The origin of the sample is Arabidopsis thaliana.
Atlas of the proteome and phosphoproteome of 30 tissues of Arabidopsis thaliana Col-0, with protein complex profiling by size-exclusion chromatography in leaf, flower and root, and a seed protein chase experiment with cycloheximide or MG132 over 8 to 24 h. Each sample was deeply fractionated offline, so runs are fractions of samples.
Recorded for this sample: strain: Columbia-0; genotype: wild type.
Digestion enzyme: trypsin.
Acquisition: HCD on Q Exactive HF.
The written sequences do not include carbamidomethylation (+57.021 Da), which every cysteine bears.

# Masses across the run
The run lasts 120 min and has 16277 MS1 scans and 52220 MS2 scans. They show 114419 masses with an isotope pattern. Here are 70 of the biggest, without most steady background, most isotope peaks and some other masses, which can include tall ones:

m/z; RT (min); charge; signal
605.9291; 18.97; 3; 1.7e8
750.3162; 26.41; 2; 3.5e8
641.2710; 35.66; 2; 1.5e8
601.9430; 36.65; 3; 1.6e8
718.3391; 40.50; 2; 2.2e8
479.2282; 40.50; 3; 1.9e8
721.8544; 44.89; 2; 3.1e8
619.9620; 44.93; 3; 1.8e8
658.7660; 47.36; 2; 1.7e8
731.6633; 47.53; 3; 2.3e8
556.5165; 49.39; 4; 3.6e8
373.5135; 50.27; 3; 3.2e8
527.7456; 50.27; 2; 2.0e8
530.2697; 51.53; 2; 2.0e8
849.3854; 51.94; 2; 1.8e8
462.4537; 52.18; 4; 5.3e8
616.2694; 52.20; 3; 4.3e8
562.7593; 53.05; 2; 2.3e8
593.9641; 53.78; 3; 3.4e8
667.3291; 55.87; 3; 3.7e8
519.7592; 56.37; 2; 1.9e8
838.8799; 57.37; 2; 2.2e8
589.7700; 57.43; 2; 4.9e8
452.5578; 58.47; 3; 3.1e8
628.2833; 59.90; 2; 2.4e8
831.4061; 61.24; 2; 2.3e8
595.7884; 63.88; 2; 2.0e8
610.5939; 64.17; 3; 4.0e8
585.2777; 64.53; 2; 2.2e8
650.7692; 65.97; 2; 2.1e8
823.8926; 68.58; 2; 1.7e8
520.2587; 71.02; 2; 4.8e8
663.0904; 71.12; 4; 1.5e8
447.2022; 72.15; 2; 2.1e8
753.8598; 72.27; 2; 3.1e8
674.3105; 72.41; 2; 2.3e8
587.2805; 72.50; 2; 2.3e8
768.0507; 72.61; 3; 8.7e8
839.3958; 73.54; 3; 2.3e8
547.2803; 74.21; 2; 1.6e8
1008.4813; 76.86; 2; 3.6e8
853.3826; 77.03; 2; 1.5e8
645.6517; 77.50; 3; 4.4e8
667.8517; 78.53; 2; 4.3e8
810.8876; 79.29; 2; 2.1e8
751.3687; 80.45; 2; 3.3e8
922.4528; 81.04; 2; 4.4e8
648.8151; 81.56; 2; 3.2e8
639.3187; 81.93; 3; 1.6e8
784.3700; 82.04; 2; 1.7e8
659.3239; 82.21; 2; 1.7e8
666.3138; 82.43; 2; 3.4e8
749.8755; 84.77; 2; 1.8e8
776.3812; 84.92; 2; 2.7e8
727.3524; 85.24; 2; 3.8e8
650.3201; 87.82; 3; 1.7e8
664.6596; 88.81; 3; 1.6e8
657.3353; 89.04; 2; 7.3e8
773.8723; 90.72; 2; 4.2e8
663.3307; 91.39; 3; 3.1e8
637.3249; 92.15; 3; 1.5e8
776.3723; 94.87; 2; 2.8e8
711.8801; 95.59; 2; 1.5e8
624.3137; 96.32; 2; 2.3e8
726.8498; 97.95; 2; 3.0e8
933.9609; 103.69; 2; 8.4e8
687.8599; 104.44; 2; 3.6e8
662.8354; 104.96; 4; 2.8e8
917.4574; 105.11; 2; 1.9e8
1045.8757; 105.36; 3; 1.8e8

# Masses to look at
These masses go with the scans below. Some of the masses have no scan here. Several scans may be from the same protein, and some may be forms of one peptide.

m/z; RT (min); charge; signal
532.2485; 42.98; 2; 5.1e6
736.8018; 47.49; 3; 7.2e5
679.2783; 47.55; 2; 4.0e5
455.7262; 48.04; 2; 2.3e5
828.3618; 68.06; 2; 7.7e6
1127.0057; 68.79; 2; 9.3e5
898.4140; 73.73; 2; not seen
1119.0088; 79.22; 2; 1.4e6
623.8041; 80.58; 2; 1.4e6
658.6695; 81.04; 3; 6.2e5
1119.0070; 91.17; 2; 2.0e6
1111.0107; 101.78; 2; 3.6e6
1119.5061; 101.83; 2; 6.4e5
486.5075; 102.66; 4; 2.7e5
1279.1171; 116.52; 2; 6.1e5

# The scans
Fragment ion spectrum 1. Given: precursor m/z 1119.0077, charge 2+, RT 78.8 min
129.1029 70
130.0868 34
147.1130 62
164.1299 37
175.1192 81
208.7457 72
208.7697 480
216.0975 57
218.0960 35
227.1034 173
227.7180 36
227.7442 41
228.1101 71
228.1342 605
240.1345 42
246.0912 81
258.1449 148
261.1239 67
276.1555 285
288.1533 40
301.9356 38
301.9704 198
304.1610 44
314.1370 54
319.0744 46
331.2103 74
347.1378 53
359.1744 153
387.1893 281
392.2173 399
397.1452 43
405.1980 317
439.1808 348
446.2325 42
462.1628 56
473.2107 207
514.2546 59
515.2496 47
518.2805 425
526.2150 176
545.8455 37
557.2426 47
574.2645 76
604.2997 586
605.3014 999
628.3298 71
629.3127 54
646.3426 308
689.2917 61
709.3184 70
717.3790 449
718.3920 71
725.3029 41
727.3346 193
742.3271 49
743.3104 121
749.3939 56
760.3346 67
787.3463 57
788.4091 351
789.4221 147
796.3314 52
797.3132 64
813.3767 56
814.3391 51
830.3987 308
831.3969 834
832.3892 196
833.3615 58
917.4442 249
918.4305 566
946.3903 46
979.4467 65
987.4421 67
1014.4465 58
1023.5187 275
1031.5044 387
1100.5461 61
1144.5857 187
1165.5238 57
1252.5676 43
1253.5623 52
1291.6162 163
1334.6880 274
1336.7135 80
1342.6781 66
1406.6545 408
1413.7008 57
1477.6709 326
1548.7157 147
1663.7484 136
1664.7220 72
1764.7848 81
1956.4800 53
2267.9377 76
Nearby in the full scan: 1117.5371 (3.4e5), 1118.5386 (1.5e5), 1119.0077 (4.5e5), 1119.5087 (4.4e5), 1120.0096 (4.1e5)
Peak assignments:
  147.1130 y1 +K
  276.1555 y2 +E
  405.1980 y3 +E
  518.2805 y4 +L
  646.3426 y5 +Q
  717.3790 y6 +A
  788.4091 y7 +A
  917.4442 y8 +E
  1031.5044 y9 +N
  1144.5857 y10 +L
  1291.6162 y11 +M(+15.99)
  1406.6545 y12 +D
  1477.6709 y13 +A
  1548.7157 y14 +A
  1663.7484 y15 +D
  832.3892 y15++
  1764.7848 y16 +T
  228.1342 b2 +LN
  359.1744 b3 +M
  473.2107 b4 +N
  574.2645 b5 +T
  689.2917 b6 +D
  760.3346 b7 +A
  946.3903 b9 +AD
  129.1029 y1-H2O
  130.0868 y1-NH3
  258.1449 y2-H2O
  387.1893 y3-H2O
  628.3298 y5-H2O
  629.3127 y5-NH3
  557.2426 b5-NH3
  742.3271 b7-H2O
  743.3104 b7-NH3
  814.3391 b8-NH3
  216.0975 internal NT
  218.0960 internal NM-CO
  246.0912 internal NM
  347.1378 internal MNT
  462.1628 internal MNTD
Peptide matches:
#1 LNMNTDAADM(+15.99)LNEAAQLEEK: 0.99
From: Serine/threonine-protein kinase BSK1 (BSK1, Q944A7)

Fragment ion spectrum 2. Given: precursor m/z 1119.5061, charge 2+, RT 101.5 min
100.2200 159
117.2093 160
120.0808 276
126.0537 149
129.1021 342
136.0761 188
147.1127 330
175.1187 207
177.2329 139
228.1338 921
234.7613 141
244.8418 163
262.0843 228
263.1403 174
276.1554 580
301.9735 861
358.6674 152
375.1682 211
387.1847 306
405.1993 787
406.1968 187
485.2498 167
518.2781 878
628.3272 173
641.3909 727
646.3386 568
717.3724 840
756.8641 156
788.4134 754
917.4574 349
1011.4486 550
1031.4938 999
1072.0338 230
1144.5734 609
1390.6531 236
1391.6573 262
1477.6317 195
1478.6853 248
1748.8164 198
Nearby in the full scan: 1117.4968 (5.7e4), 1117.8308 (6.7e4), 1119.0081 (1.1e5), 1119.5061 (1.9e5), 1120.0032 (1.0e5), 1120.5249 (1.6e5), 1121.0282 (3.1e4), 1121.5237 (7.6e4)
Peak assignments:
  147.1127 y1 +K
  276.1554 y2 +E
  405.1993 y3 +E
  518.2781 y4 +L
  646.3386 y5 +Q
  717.3724 y6 +A
  788.4134 y7 +A
  917.4574 y8 +E
  1031.4938 y9 +N
  1144.5734 y10 +L
  1390.6531 y12 +DM
  1748.8164 y16
  228.1338 b2 +LN
  375.1682 b3 +M(+15.99)
  129.1021 y1-H2O
  387.1847 y3-H2O
  628.3272 y5-H2O
  262.0843 internal NM(+15.99)
  1391.6573 y12 M+1
Peptide matches:
#1 LNM(+15.99)NTDAADMLNEAAQLEEK with an M+1 precursor: 0.90
#2 LNM(+15.99)N(+0.98)TDAADMLNEAAQLEEK: 0.05
Deamidation and a 13C precursor both add about 1 Da.
From: Serine/threonine-protein kinase BSK1 (BSK1, Q944A7)

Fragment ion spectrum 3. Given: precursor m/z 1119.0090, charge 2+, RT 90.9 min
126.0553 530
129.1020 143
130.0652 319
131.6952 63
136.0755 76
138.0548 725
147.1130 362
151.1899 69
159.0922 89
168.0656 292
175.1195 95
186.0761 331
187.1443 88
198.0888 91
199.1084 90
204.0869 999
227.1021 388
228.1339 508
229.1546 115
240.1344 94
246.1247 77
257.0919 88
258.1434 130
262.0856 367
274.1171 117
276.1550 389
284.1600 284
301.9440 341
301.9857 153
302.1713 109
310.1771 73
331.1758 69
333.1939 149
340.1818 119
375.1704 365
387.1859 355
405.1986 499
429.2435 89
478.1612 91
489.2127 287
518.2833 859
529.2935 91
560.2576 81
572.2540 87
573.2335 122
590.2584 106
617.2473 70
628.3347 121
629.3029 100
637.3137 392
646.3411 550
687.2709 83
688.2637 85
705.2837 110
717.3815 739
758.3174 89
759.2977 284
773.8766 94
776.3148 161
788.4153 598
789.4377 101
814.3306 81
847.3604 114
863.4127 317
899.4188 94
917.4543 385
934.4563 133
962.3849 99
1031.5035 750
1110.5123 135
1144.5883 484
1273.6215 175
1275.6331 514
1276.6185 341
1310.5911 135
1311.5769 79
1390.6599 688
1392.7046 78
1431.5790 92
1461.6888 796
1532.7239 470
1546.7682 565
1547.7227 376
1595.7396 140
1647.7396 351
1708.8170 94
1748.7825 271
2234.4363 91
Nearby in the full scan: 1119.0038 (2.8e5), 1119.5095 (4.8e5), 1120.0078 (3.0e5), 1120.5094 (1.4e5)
The same precursor as scan 1, but 12 min later. A modification may sit on another residue here, which would move the fragments between the two sites. The peaks in common include that scan's y3, y4, y5, y6, y7, y8, y9 and y10.
Peak assignments:
  147.1130 y1 +K
  276.1550 y2 +E
  405.1986 y3 +E
  518.2833 y4 +L
  646.3411 y5 +Q
  717.3815 y6 +A
  788.4153 y7 +A
  917.4543 y8 +E
  1031.5035 y9 +N
  1144.5883 y10 +L
  1275.6331 y11 +M
  1390.6599 y12 +D
  1461.6888 y13 +A
  1532.7239 y14 +A
  1647.7396 y15 +D
  1748.7825 y16 +T
  228.1339 b2 +LN
  375.1704 b3 +M(+15.99)
  489.2127 b4 +N
  590.2584 b5 +T
  705.2837 b6 +D
  776.3148 b7 +A
  847.3604 b8 +A
  962.3849 b9 +D
  129.1020 y1-H2O
  258.1434 y2-H2O
  387.1859 y3-H2O
  628.3347 y5-H2O
  629.3029 y5-NH3
  572.2540 b5-H2O
  573.2335 b5-NH3
  687.2709 b6-H2O
  688.2637 b6-NH3
  758.3174 b7-H2O
  759.2977 b7-NH3
  1431.5790 b13-H2O
  1110.5123 precursor-NH3++
  262.0856 internal NM(+15.99)
  478.1612 internal M(+15.99)NTD
Peptide matches:
#1 LNM(+15.99)NTDAADMLNEAAQLEEK: 0.99
From: Serine/threonine-protein kinase BSK1 (BSK1, Q944A7)

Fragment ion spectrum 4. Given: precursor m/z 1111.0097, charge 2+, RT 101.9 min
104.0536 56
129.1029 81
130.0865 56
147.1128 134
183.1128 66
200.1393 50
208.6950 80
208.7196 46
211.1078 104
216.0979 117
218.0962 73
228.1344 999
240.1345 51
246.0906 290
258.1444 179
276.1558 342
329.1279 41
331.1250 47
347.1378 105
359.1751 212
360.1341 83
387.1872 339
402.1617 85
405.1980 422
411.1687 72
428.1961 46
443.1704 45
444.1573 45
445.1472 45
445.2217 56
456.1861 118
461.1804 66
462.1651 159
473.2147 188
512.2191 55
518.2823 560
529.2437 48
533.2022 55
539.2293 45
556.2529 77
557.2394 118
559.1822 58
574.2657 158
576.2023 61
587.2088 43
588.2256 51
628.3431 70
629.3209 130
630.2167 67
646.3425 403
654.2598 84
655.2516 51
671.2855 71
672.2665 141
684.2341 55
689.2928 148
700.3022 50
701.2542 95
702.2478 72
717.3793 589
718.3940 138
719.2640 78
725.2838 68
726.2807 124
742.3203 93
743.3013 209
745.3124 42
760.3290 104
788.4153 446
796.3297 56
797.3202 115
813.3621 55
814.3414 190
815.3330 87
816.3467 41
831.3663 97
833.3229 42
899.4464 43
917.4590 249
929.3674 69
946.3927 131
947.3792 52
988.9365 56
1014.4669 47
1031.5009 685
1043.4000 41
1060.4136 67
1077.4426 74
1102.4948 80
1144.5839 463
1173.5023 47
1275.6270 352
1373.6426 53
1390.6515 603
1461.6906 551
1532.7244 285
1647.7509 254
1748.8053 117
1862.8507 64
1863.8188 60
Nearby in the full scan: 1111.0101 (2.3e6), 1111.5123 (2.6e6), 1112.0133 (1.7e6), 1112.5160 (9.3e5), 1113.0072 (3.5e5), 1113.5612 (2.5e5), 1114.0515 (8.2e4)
Relative to scan 1, this peptide measures about 16.00 Da lighter. Recurring here: scan 1's y3, y4, y5, y6, y7, y8, y9 and y10. Shifted by that mass: scan 1's y11 to 1275.6270, y12 to 1390.6515, y13 to 1461.6906, y14 to 1532.7244, y15 to 1647.7509.
Peak assignments:
  147.1128 y1 +K
  276.1558 y2 +E
  405.1980 y3 +E
  518.2823 y4 +L
  646.3425 y5 +Q
  717.3793 y6 +A
  788.4153 y7 +A
  917.4590 y8 +E
  1031.5009 y9 +N
  1144.5839 y10 +L
  1275.6270 y11 +M
  1390.6515 y12 +D
  1461.6906 y13 +A
  1532.7244 y14 +A
  1647.7509 y15 +D
  1748.8053 y16 +T
  1862.8507 y17 +N
  228.1344 b2 +LN
  359.1751 b3 +M
  473.2147 b4 +N
  574.2657 b5 +T
  689.2928 b6 +D
  760.3290 b7 +A
  831.3663 b8 +A
  946.3927 b9 +D
  1077.4426 b10 +M
  129.1029 y1-H2O
  130.0865 y1-NH3
  258.1444 y2-H2O
  387.1872 y3-H2O
  629.3209 y5-NH3
  899.4464 y8-H2O
  1014.4669 y9-NH3
  988.9365 y18-NH3++
  211.1078 b2-NH3
  556.2529 b5-H2O
  557.2394 b5-NH3
  671.2855 b6-H2O
  672.2665 b6-NH3
  742.3203 b7-H2O
  743.3013 b7-NH3
  813.3621 b8-H2O
  814.3414 b8-NH3
  929.3674 b9-NH3
  1060.4136 b10-NH3
  1173.5023 b11-NH3
  200.1393 a2
  445.2217 a4
  1102.4948 precursor-NH3++
  216.0979 internal NT
  218.0962 internal NM-CO
  246.0906 internal NM
  329.1279 internal MNT-H2O
  331.1250 internal NTD
  347.1378 internal MNT
  360.1341 internal NMN
  402.1617 internal NTDA
  461.1804 internal NMNT
  462.1651 internal MNTD
  104.0536 imm M
Peptide matches:
#1 LNMNTDAADMLNEAAQLEEK: 0.99
From: Serine/threonine-protein kinase BSK1 (BSK1, Q944A7)

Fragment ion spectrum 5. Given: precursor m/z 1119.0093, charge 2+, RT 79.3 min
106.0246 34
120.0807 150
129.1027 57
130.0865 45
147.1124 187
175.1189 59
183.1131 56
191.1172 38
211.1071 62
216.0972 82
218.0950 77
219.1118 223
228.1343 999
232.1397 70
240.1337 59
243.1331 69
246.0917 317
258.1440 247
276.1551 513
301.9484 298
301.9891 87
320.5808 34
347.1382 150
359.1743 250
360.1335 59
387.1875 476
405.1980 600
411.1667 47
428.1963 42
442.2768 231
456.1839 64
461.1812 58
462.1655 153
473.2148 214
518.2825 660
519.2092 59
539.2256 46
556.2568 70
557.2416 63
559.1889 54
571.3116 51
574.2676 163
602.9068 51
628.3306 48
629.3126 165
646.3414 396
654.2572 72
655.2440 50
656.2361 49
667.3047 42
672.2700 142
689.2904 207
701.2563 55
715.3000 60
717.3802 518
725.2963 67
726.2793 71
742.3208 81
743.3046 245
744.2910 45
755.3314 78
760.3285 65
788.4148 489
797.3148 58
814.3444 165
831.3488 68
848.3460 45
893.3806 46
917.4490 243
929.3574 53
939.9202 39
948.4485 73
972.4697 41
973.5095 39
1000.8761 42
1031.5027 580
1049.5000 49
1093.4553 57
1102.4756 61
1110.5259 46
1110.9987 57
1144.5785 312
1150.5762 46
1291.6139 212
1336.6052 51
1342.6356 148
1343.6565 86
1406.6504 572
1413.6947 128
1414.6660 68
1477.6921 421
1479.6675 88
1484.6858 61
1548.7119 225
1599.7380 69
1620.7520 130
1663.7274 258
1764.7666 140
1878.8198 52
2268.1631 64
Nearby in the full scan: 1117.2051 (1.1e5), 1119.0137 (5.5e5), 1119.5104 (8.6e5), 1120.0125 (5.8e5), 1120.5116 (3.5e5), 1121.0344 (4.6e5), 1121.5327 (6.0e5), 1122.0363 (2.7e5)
The same precursor as scan 3, but 12 min earlier. A modification may sit on another residue here, which would move the fragments between the two sites. The peaks in common include scan 3's y3, y4, y5, y6, y7, y8, y9 and y10.
Peak assignments:
  147.1124 y1 +K
  276.1551 y2 +E
  405.1980 y3 +E
  518.2825 y4 +L
  646.3414 y5 +Q
  717.3802 y6 +A
  788.4148 y7 +A
  917.4490 y8 +E
  1031.5027 y9 +N
  1144.5785 y10 +L
  1291.6139 y11 +M(+15.99)
  1406.6504 y12 +D
  1477.6921 y13 +A
  1548.7119 y14 +A
  1663.7274 y15 +D
  1764.7666 y16 +T
  1878.8198 y17 +N
  939.9202 y17++
  228.1343 b2 +LN
  359.1743 b3 +M
  473.2148 b4 +N
  574.2676 b5 +T
  689.2904 b6 +D
  760.3285 b7 +A
  129.1027 y1-H2O
  130.0865 y1-NH3
  258.1440 y2-H2O
  387.1875 y3-H2O
  628.3306 y5-H2O
  629.3126 y5-NH3
  1599.7380 y15-CH4SO
  211.1071 b2-NH3
  456.1839 b4-NH3
  556.2568 b5-H2O
  557.2416 b5-NH3
  672.2700 b6-NH3
  742.3208 b7-H2O
  743.3046 b7-NH3
  814.3444 b8-NH3
  929.3574 b9-NH3
  216.0972 internal NT
  218.0950 internal NM-CO
  243.1331 internal LE
  246.0917 internal NM
  347.1382 internal MNT
  360.1335 internal NMN
  461.1812 internal NMNT
  462.1655 internal MNTD
Peptide matches:
#1 LNMNTDAADM(+15.99)LNEAAQLEEK: 0.99
From: Serine/threonine-protein kinase BSK1 (BSK1, Q944A7)

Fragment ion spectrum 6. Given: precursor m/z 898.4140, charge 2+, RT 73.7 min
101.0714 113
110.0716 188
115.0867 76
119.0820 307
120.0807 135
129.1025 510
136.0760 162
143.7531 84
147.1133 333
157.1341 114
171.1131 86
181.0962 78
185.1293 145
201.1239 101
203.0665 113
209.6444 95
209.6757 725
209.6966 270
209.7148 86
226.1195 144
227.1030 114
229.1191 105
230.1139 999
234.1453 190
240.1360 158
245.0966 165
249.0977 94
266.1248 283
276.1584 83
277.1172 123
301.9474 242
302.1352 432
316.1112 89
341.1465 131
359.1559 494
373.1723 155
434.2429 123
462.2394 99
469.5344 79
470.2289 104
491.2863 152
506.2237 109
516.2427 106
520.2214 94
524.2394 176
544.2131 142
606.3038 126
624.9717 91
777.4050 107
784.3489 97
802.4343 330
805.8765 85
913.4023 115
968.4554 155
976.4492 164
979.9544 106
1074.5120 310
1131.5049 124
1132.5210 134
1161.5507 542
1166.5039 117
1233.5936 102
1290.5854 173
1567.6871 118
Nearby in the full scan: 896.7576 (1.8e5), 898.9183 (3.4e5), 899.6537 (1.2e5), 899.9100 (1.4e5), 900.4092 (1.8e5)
Peak assignments:
  147.1133 y1 +K
  276.1584 y2 +E
  524.2394 y4 +TM(+15.99)
  1161.5507 y9
  1290.5854 y10 +E
  230.1139 b2 +TQ
  359.1559 b3 +E
  506.2237 b4 +F
  129.1025 y1-H2O
  341.1465 b3-H2O
  101.0714 imm Q
  120.0807 imm F
  136.0760 imm Y
Peptide matches:
#1 TQEFEPTYLYTM(+15.99)EK: 0.90
From: Membralin-like protein At1g60995 (At1g60995, Q8GWG6)

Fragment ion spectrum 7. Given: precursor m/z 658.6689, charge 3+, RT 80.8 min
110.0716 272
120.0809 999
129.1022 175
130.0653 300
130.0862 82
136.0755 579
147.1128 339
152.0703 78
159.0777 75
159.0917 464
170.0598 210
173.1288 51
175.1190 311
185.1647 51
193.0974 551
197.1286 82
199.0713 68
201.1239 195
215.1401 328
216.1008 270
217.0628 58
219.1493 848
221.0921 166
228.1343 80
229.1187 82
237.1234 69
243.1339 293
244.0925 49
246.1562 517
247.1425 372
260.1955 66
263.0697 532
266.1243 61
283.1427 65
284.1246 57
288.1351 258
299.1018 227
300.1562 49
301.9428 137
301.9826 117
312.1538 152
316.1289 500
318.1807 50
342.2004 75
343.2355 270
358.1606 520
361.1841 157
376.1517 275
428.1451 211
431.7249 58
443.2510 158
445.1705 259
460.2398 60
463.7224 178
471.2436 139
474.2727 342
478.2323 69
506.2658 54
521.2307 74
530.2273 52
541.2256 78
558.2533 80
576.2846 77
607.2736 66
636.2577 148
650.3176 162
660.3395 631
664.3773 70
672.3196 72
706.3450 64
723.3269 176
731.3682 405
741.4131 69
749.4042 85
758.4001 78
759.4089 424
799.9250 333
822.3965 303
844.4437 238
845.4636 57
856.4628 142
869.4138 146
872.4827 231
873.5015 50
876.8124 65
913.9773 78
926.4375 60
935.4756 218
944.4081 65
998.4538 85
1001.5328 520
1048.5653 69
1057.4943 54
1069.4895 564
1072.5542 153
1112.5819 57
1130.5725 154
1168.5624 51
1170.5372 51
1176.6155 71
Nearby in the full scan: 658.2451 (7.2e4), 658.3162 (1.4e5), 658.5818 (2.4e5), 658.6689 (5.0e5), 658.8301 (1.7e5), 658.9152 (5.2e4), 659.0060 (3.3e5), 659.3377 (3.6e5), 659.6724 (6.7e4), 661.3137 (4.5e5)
Peak assignments:
  175.1190 y1 +R
  576.2846 y4 +THY
  723.3269 y5 +M(+15.99)
  822.3965 y6 +V
  935.4756 y7 +L
  1048.5653 y8 +I
  1176.6155 y9 +Q
  749.4042 y12++ +AIH
  799.9250 y13++ +T
  856.4628 y14++ +L
  913.9773 y15++ +D
  263.0697 b2 +M(+15.99)D
  376.1517 b3 +L
  926.4375 b8
  463.7224 b8++
  199.0713 b2-CH4SO
  312.1538 b3-CH4SO
  530.2273 b5-H2O
  110.0716 imm H
  136.0755 imm Y
Peptide matches:
#1 M(+15.99)DLTAIHQILVM(+15.99)THYR: 0.99
From: Serine/threonine-protein kinase BSK1 (BSK1, Q944A7)
Likely also present: WEELVGEMPVK, 2+, precursor 658.83. Ions: y1 147.1128, b2 316.1289, y3 343.2355, b3 445.1705, y4 474.2727, b4 558.2533, y6 660.3395, y7 759.4089, y8 872.4827, y9 1001.5328, y10 1130.5725

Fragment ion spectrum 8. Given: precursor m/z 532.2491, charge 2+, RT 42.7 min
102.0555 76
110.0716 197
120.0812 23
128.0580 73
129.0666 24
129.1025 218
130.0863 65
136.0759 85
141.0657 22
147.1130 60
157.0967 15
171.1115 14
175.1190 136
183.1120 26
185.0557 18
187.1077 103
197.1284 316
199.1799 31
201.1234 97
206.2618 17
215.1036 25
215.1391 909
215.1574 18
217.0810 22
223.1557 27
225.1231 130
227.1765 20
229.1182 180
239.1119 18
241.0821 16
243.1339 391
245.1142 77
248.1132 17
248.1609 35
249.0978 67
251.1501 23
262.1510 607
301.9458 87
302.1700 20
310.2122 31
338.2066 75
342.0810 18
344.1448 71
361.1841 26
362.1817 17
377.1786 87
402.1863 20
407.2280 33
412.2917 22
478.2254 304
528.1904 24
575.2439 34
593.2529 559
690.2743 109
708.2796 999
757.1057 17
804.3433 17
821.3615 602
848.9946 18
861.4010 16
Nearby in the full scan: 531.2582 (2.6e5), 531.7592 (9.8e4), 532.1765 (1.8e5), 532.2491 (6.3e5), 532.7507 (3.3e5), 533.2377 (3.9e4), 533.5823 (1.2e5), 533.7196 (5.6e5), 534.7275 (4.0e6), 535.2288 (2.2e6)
Peak assignments:
  175.1190 y1 +R
  262.1510 y2 +S
  377.1786 y3 +D
  478.2254 y4 +T
  593.2529 y5 +D
  708.2796 y6 +D
  821.3615 y7 +L
  243.1339 b2 +EL
  575.2439 y5-H2O
  690.2743 y6-H2O
  804.3433 y7-NH3
  225.1231 b2-H2O
  338.2066 b3-H2O
  102.0555 a1
  215.1391 a2
  199.1799 internal LL-CO
  201.1234 internal LD-CO
  217.0810 internal DT
  227.1765 internal LL
  229.1182 internal LD
  344.1448 internal LDD
Peptide matches:
#1 ELLDDTDSR: 0.99
From: ARM repeat superfamily protein (Q9LHK2)

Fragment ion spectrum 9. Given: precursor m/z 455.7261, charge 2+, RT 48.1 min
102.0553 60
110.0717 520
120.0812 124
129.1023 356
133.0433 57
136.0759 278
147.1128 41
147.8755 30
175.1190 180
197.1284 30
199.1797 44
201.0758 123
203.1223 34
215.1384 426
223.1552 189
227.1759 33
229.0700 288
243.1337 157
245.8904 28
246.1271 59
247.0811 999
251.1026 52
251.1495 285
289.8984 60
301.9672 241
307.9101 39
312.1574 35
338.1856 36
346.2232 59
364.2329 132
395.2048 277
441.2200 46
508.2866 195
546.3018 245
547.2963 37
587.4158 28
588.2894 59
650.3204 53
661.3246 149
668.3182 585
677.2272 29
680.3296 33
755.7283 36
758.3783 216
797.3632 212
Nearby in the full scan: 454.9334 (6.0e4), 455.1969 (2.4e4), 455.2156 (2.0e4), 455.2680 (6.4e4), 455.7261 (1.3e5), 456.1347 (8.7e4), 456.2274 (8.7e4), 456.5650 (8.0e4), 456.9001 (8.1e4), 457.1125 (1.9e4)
Peak assignments:
  175.1190 y1 +R
  338.1856 y2 +Y
  395.2048 y3 +G
  508.2866 y4 +L
  668.3182 y5 +C
  797.3632 y6 +E
  243.1337 b2 +LE
  215.1384 a2
  102.0553 imm E
  133.0433 imm C(cam)
  136.0759 imm Y
Peptide matches:
#1 LECLGYR: 0.99
From: Putative transferase At4g12130, mitochondrial (At4g12130, Q8L733)

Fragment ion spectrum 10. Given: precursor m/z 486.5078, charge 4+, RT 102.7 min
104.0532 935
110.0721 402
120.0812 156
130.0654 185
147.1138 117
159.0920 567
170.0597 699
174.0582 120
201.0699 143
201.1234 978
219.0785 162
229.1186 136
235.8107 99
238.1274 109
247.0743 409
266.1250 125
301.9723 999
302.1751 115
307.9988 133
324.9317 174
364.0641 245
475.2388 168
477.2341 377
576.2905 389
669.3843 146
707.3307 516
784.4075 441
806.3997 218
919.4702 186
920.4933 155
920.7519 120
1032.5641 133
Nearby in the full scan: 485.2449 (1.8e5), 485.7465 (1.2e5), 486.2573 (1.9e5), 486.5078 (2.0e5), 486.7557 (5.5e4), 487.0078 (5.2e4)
Peak assignments:
  475.2388 y3 +HYR
  238.1274 y3++
  576.2905 y4 +T
  707.3307 y5 +M
  806.3997 y6 +V
  919.4702 y7 +L
  1032.5641 y8 +I
  247.0743 b2 +MD
  219.0785 a2
  104.0532 imm M
  110.0721 imm H
Peptide matches:
#1 MDLTAIHQILVMTHYR with an M+1 precursor: 0.90
From: Serine/threonine-protein kinase BSK1 (BSK1, Q944A7)

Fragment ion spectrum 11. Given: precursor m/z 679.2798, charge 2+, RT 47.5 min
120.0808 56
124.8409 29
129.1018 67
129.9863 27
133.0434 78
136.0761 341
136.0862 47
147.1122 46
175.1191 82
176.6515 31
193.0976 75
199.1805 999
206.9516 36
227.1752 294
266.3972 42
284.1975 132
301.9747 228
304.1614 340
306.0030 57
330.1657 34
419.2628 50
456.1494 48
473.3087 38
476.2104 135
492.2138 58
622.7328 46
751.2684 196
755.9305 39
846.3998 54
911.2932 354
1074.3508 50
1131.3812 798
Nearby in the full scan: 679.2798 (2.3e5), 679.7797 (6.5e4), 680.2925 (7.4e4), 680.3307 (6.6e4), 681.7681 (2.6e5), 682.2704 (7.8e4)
Peak assignments:
  175.1191 y1 +R
  304.1614 y2 +E
  476.2104 y4 +GD
  751.2684 y6 +CD
  911.2932 y7 +C
  456.1494 y7++
  1074.3508 y8 +Y
  1131.3812 y9 +G
  622.7328 y10++ +I
  227.1752 b2 +LI
  284.1975 b3 +G
  199.1805 a2
  133.0434 imm C(cam)
  136.0761 imm Y
Peptide matches:
#1 LIGYCCDGDER: 0.99
From: Serine/threonine-protein kinase BSK1 (BSK1, Q944A7)

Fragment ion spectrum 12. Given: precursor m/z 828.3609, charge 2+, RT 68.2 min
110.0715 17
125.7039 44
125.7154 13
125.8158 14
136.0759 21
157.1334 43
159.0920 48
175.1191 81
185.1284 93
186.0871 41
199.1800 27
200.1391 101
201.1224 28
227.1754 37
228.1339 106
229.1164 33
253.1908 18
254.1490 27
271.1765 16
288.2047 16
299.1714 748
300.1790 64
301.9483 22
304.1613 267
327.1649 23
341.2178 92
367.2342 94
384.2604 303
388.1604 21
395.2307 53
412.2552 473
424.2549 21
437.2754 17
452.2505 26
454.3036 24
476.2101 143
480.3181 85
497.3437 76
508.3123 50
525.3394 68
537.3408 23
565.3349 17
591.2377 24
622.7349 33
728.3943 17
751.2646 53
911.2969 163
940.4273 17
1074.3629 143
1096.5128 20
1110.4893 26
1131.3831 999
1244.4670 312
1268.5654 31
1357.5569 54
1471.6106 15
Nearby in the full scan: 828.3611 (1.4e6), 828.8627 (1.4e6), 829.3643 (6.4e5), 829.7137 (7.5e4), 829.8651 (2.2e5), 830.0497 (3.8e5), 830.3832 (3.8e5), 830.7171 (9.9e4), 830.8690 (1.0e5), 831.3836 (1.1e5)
Compared with scan 11, the neutral mass is about 298.16 Da heavier. The peaks in common include that scan's y1, y2, y4, y6, y7, y8, y9 and y10++. Moved by the same mass: that scan's b2 to 525.3394 (b5 here).
Peak assignments:
  175.1191 y1 +R
  304.1613 y2 +E
  476.2101 y4 +GD
  591.2377 y5 +D
  751.2646 y6 +C
  911.2969 y7 +C
  1074.3629 y8 +Y
  1131.3831 y9 +G
  1244.4670 y10 +I
  622.7349 y10++
  1357.5569 y11 +L
  185.1284 b2 +LA
  299.1714 b3 +N
  412.2552 b4 +L
  525.3394 b5 +I
  395.2307 b4-NH3
  508.3123 b5-NH3
  565.3349 b6-NH3
  728.3943 b7-NH3
  157.1334 a2
  271.1765 a3
  384.2604 a4
  497.3437 a5
  186.0871 internal AN
  199.1800 internal LI-CO
  200.1391 internal NL-CO
  227.1754 internal LI
  228.1339 internal NL
  341.2178 internal NLI
  136.0759 imm Y
Peptide matches:
#1 LANLIGYCCDGDER: 0.99
From: Serine/threonine-protein kinase BSK1 (BSK1, Q944A7)

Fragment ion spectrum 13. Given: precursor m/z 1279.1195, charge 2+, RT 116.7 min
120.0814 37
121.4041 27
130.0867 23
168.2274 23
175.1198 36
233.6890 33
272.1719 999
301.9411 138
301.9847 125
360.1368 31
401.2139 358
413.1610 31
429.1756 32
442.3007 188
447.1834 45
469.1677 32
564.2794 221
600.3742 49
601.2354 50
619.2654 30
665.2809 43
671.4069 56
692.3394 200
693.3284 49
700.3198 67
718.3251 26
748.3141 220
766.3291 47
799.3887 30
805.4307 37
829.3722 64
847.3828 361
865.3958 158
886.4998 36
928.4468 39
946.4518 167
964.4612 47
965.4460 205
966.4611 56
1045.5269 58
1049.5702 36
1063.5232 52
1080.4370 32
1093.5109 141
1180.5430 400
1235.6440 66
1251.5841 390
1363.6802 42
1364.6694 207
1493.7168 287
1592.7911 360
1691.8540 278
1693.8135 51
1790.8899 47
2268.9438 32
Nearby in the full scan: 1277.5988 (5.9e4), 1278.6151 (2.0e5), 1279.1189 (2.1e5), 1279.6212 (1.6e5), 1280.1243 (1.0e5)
Peak assignments:
  175.1198 y1 +R
  272.1719 y2 +P
  401.2139 y3 +E
  564.2794 y4 +Y
  692.3394 y5 +Q
  805.4307 y6 +L
  965.4460 y7 +C
  1093.5109 y8 +Q
  1180.5430 y9 +S
  1251.5841 y10 +A
  1364.6694 y11 +L
  1493.7168 y12 +E
  1592.7911 y13 +V
  1691.8540 y14 +V
  1790.8899 y15 +V
  665.2809 b6
  766.3291 b7 +T
  865.3958 b8 +V
  964.4612 b9 +V
  1063.5232 b10 +V
  447.1834 b4-H2O
  748.3141 b7-H2O
  847.3828 b8-H2O
  946.4518 b9-H2O
  1045.5269 b10-H2O
  120.0814 imm F
Peptide matches:
#1 FSTEEATVVVELASQCLQYEPR with an M+1 precursor: 0.99
From: Serine/threonine-protein kinase BSK1 (BSK1, Q944A7)

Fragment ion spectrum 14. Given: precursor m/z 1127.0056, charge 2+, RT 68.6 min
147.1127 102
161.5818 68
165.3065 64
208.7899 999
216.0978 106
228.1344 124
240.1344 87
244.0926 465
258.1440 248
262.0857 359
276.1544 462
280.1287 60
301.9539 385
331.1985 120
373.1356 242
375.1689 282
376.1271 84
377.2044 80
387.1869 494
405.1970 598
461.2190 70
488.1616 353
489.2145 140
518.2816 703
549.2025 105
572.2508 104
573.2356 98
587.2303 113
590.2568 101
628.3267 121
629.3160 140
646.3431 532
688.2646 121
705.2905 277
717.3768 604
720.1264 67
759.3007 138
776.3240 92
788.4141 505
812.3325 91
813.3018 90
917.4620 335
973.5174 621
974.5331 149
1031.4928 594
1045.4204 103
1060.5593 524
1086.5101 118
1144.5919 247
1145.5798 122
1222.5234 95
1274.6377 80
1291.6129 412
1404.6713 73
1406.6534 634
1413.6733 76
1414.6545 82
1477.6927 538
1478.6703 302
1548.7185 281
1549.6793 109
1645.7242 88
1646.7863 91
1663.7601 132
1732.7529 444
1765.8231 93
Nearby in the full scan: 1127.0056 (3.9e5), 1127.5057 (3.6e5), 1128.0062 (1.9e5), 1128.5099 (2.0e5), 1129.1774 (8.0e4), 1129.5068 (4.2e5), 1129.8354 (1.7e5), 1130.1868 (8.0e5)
Relative to scan 5, the neutral mass is about 15.99 Da heavier. Recurring here: that scan's y8, y9, y10, y11, y12, y13, y14 and y15. Moved by the same mass: scan 5's b3 to 375.1689, b4 to 489.2145, b5 to 590.2568, b6 to 705.2905, b7 to 776.3240.
Peak assignments:
  147.1127 y1 +K
  276.1544 y2 +E
  405.1970 y3 +E
  518.2816 y4 +L
  646.3431 y5 +Q
  717.3768 y6 +A
  788.4141 y7 +A
  917.4620 y8 +E
  1031.4928 y9 +N
  1144.5919 y10 +L
  1291.6129 y11 +M(+15.99)
  1406.6534 y12 +D
  1477.6927 y13 +A
  1548.7185 y14 +A
  1663.7601 y15 +D
  228.1344 b2 +LN
  375.1689 b3 +M(+15.99)
  489.2145 b4 +N
  590.2568 b5 +T
  705.2905 b6 +D
  776.3240 b7 +A
  1222.5234 b11
  258.1440 y2-H2O
  387.1869 y3-H2O
  628.3267 y5-H2O
  629.3160 y5-NH3
  1645.7242 y15-H2O
  572.2508 b5-H2O
  573.2356 b5-NH3
  688.2646 b6-NH3
  759.3007 b7-NH3
  1045.4204 b10-CH4SO
  461.2190 a4
  216.0978 internal NT
  244.0926 internal NE
  262.0857 internal NM(+15.99)
  373.1356 internal DAAD
  376.1271 internal NM(+15.99)N
Peptide matches:
#1 LNM(+15.99)NTDAADM(+15.99)LNEAAQLEEK: 0.99
From: Serine/threonine-protein kinase BSK1 (BSK1, Q944A7)

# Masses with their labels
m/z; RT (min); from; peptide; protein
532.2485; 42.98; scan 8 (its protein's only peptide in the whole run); ELLDDTDSR; ARM repeat superfamily protein (Q9LHK2) (rests on one peptide)
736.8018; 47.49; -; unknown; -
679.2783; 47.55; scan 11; LIGYCCDGDER; BSK1
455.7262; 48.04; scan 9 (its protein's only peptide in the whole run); LECLGYR; At4g12130 (rests on one peptide)
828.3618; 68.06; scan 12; LANLIGYCCDGDER; BSK1
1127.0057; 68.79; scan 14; LNM(+15.99)NTDAADM(+15.99)LNEAAQLEEK; BSK1
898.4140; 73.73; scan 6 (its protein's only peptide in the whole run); TQEFEPTYLYTM(+15.99)EK; At1g60995 (rests on one peptide)
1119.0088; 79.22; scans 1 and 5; LNMNTDAADM(+15.99)LNEAAQLEEK; BSK1
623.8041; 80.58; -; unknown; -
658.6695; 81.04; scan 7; M(+15.99)DLTAIHQILVM(+15.99)THYR; BSK1
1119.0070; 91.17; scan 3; LNM(+15.99)NTDAADMLNEAAQLEEK; BSK1
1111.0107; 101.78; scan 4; LNMNTDAADMLNEAAQLEEK; BSK1
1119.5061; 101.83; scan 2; LNM(+15.99)NTDAADMLNEAAQLEEK with an M+1 precursor; BSK1
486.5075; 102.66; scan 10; MDLTAIHQILVMTHYR with an M+1 precursor; BSK1
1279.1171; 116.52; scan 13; FSTEEATVVVELASQCLQYEPR with an M+1 precursor; BSK1

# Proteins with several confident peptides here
- Scans 1, 2, 3, 4, 5, 7, 10, 11, 12, 13 and 14: 5 peptides of Serine/threonine-protein kinase BSK1 (BSK1, Q944A7). These scans cover residues 132-145, 294-315, 368-383 and 485-504 of its 512 residues.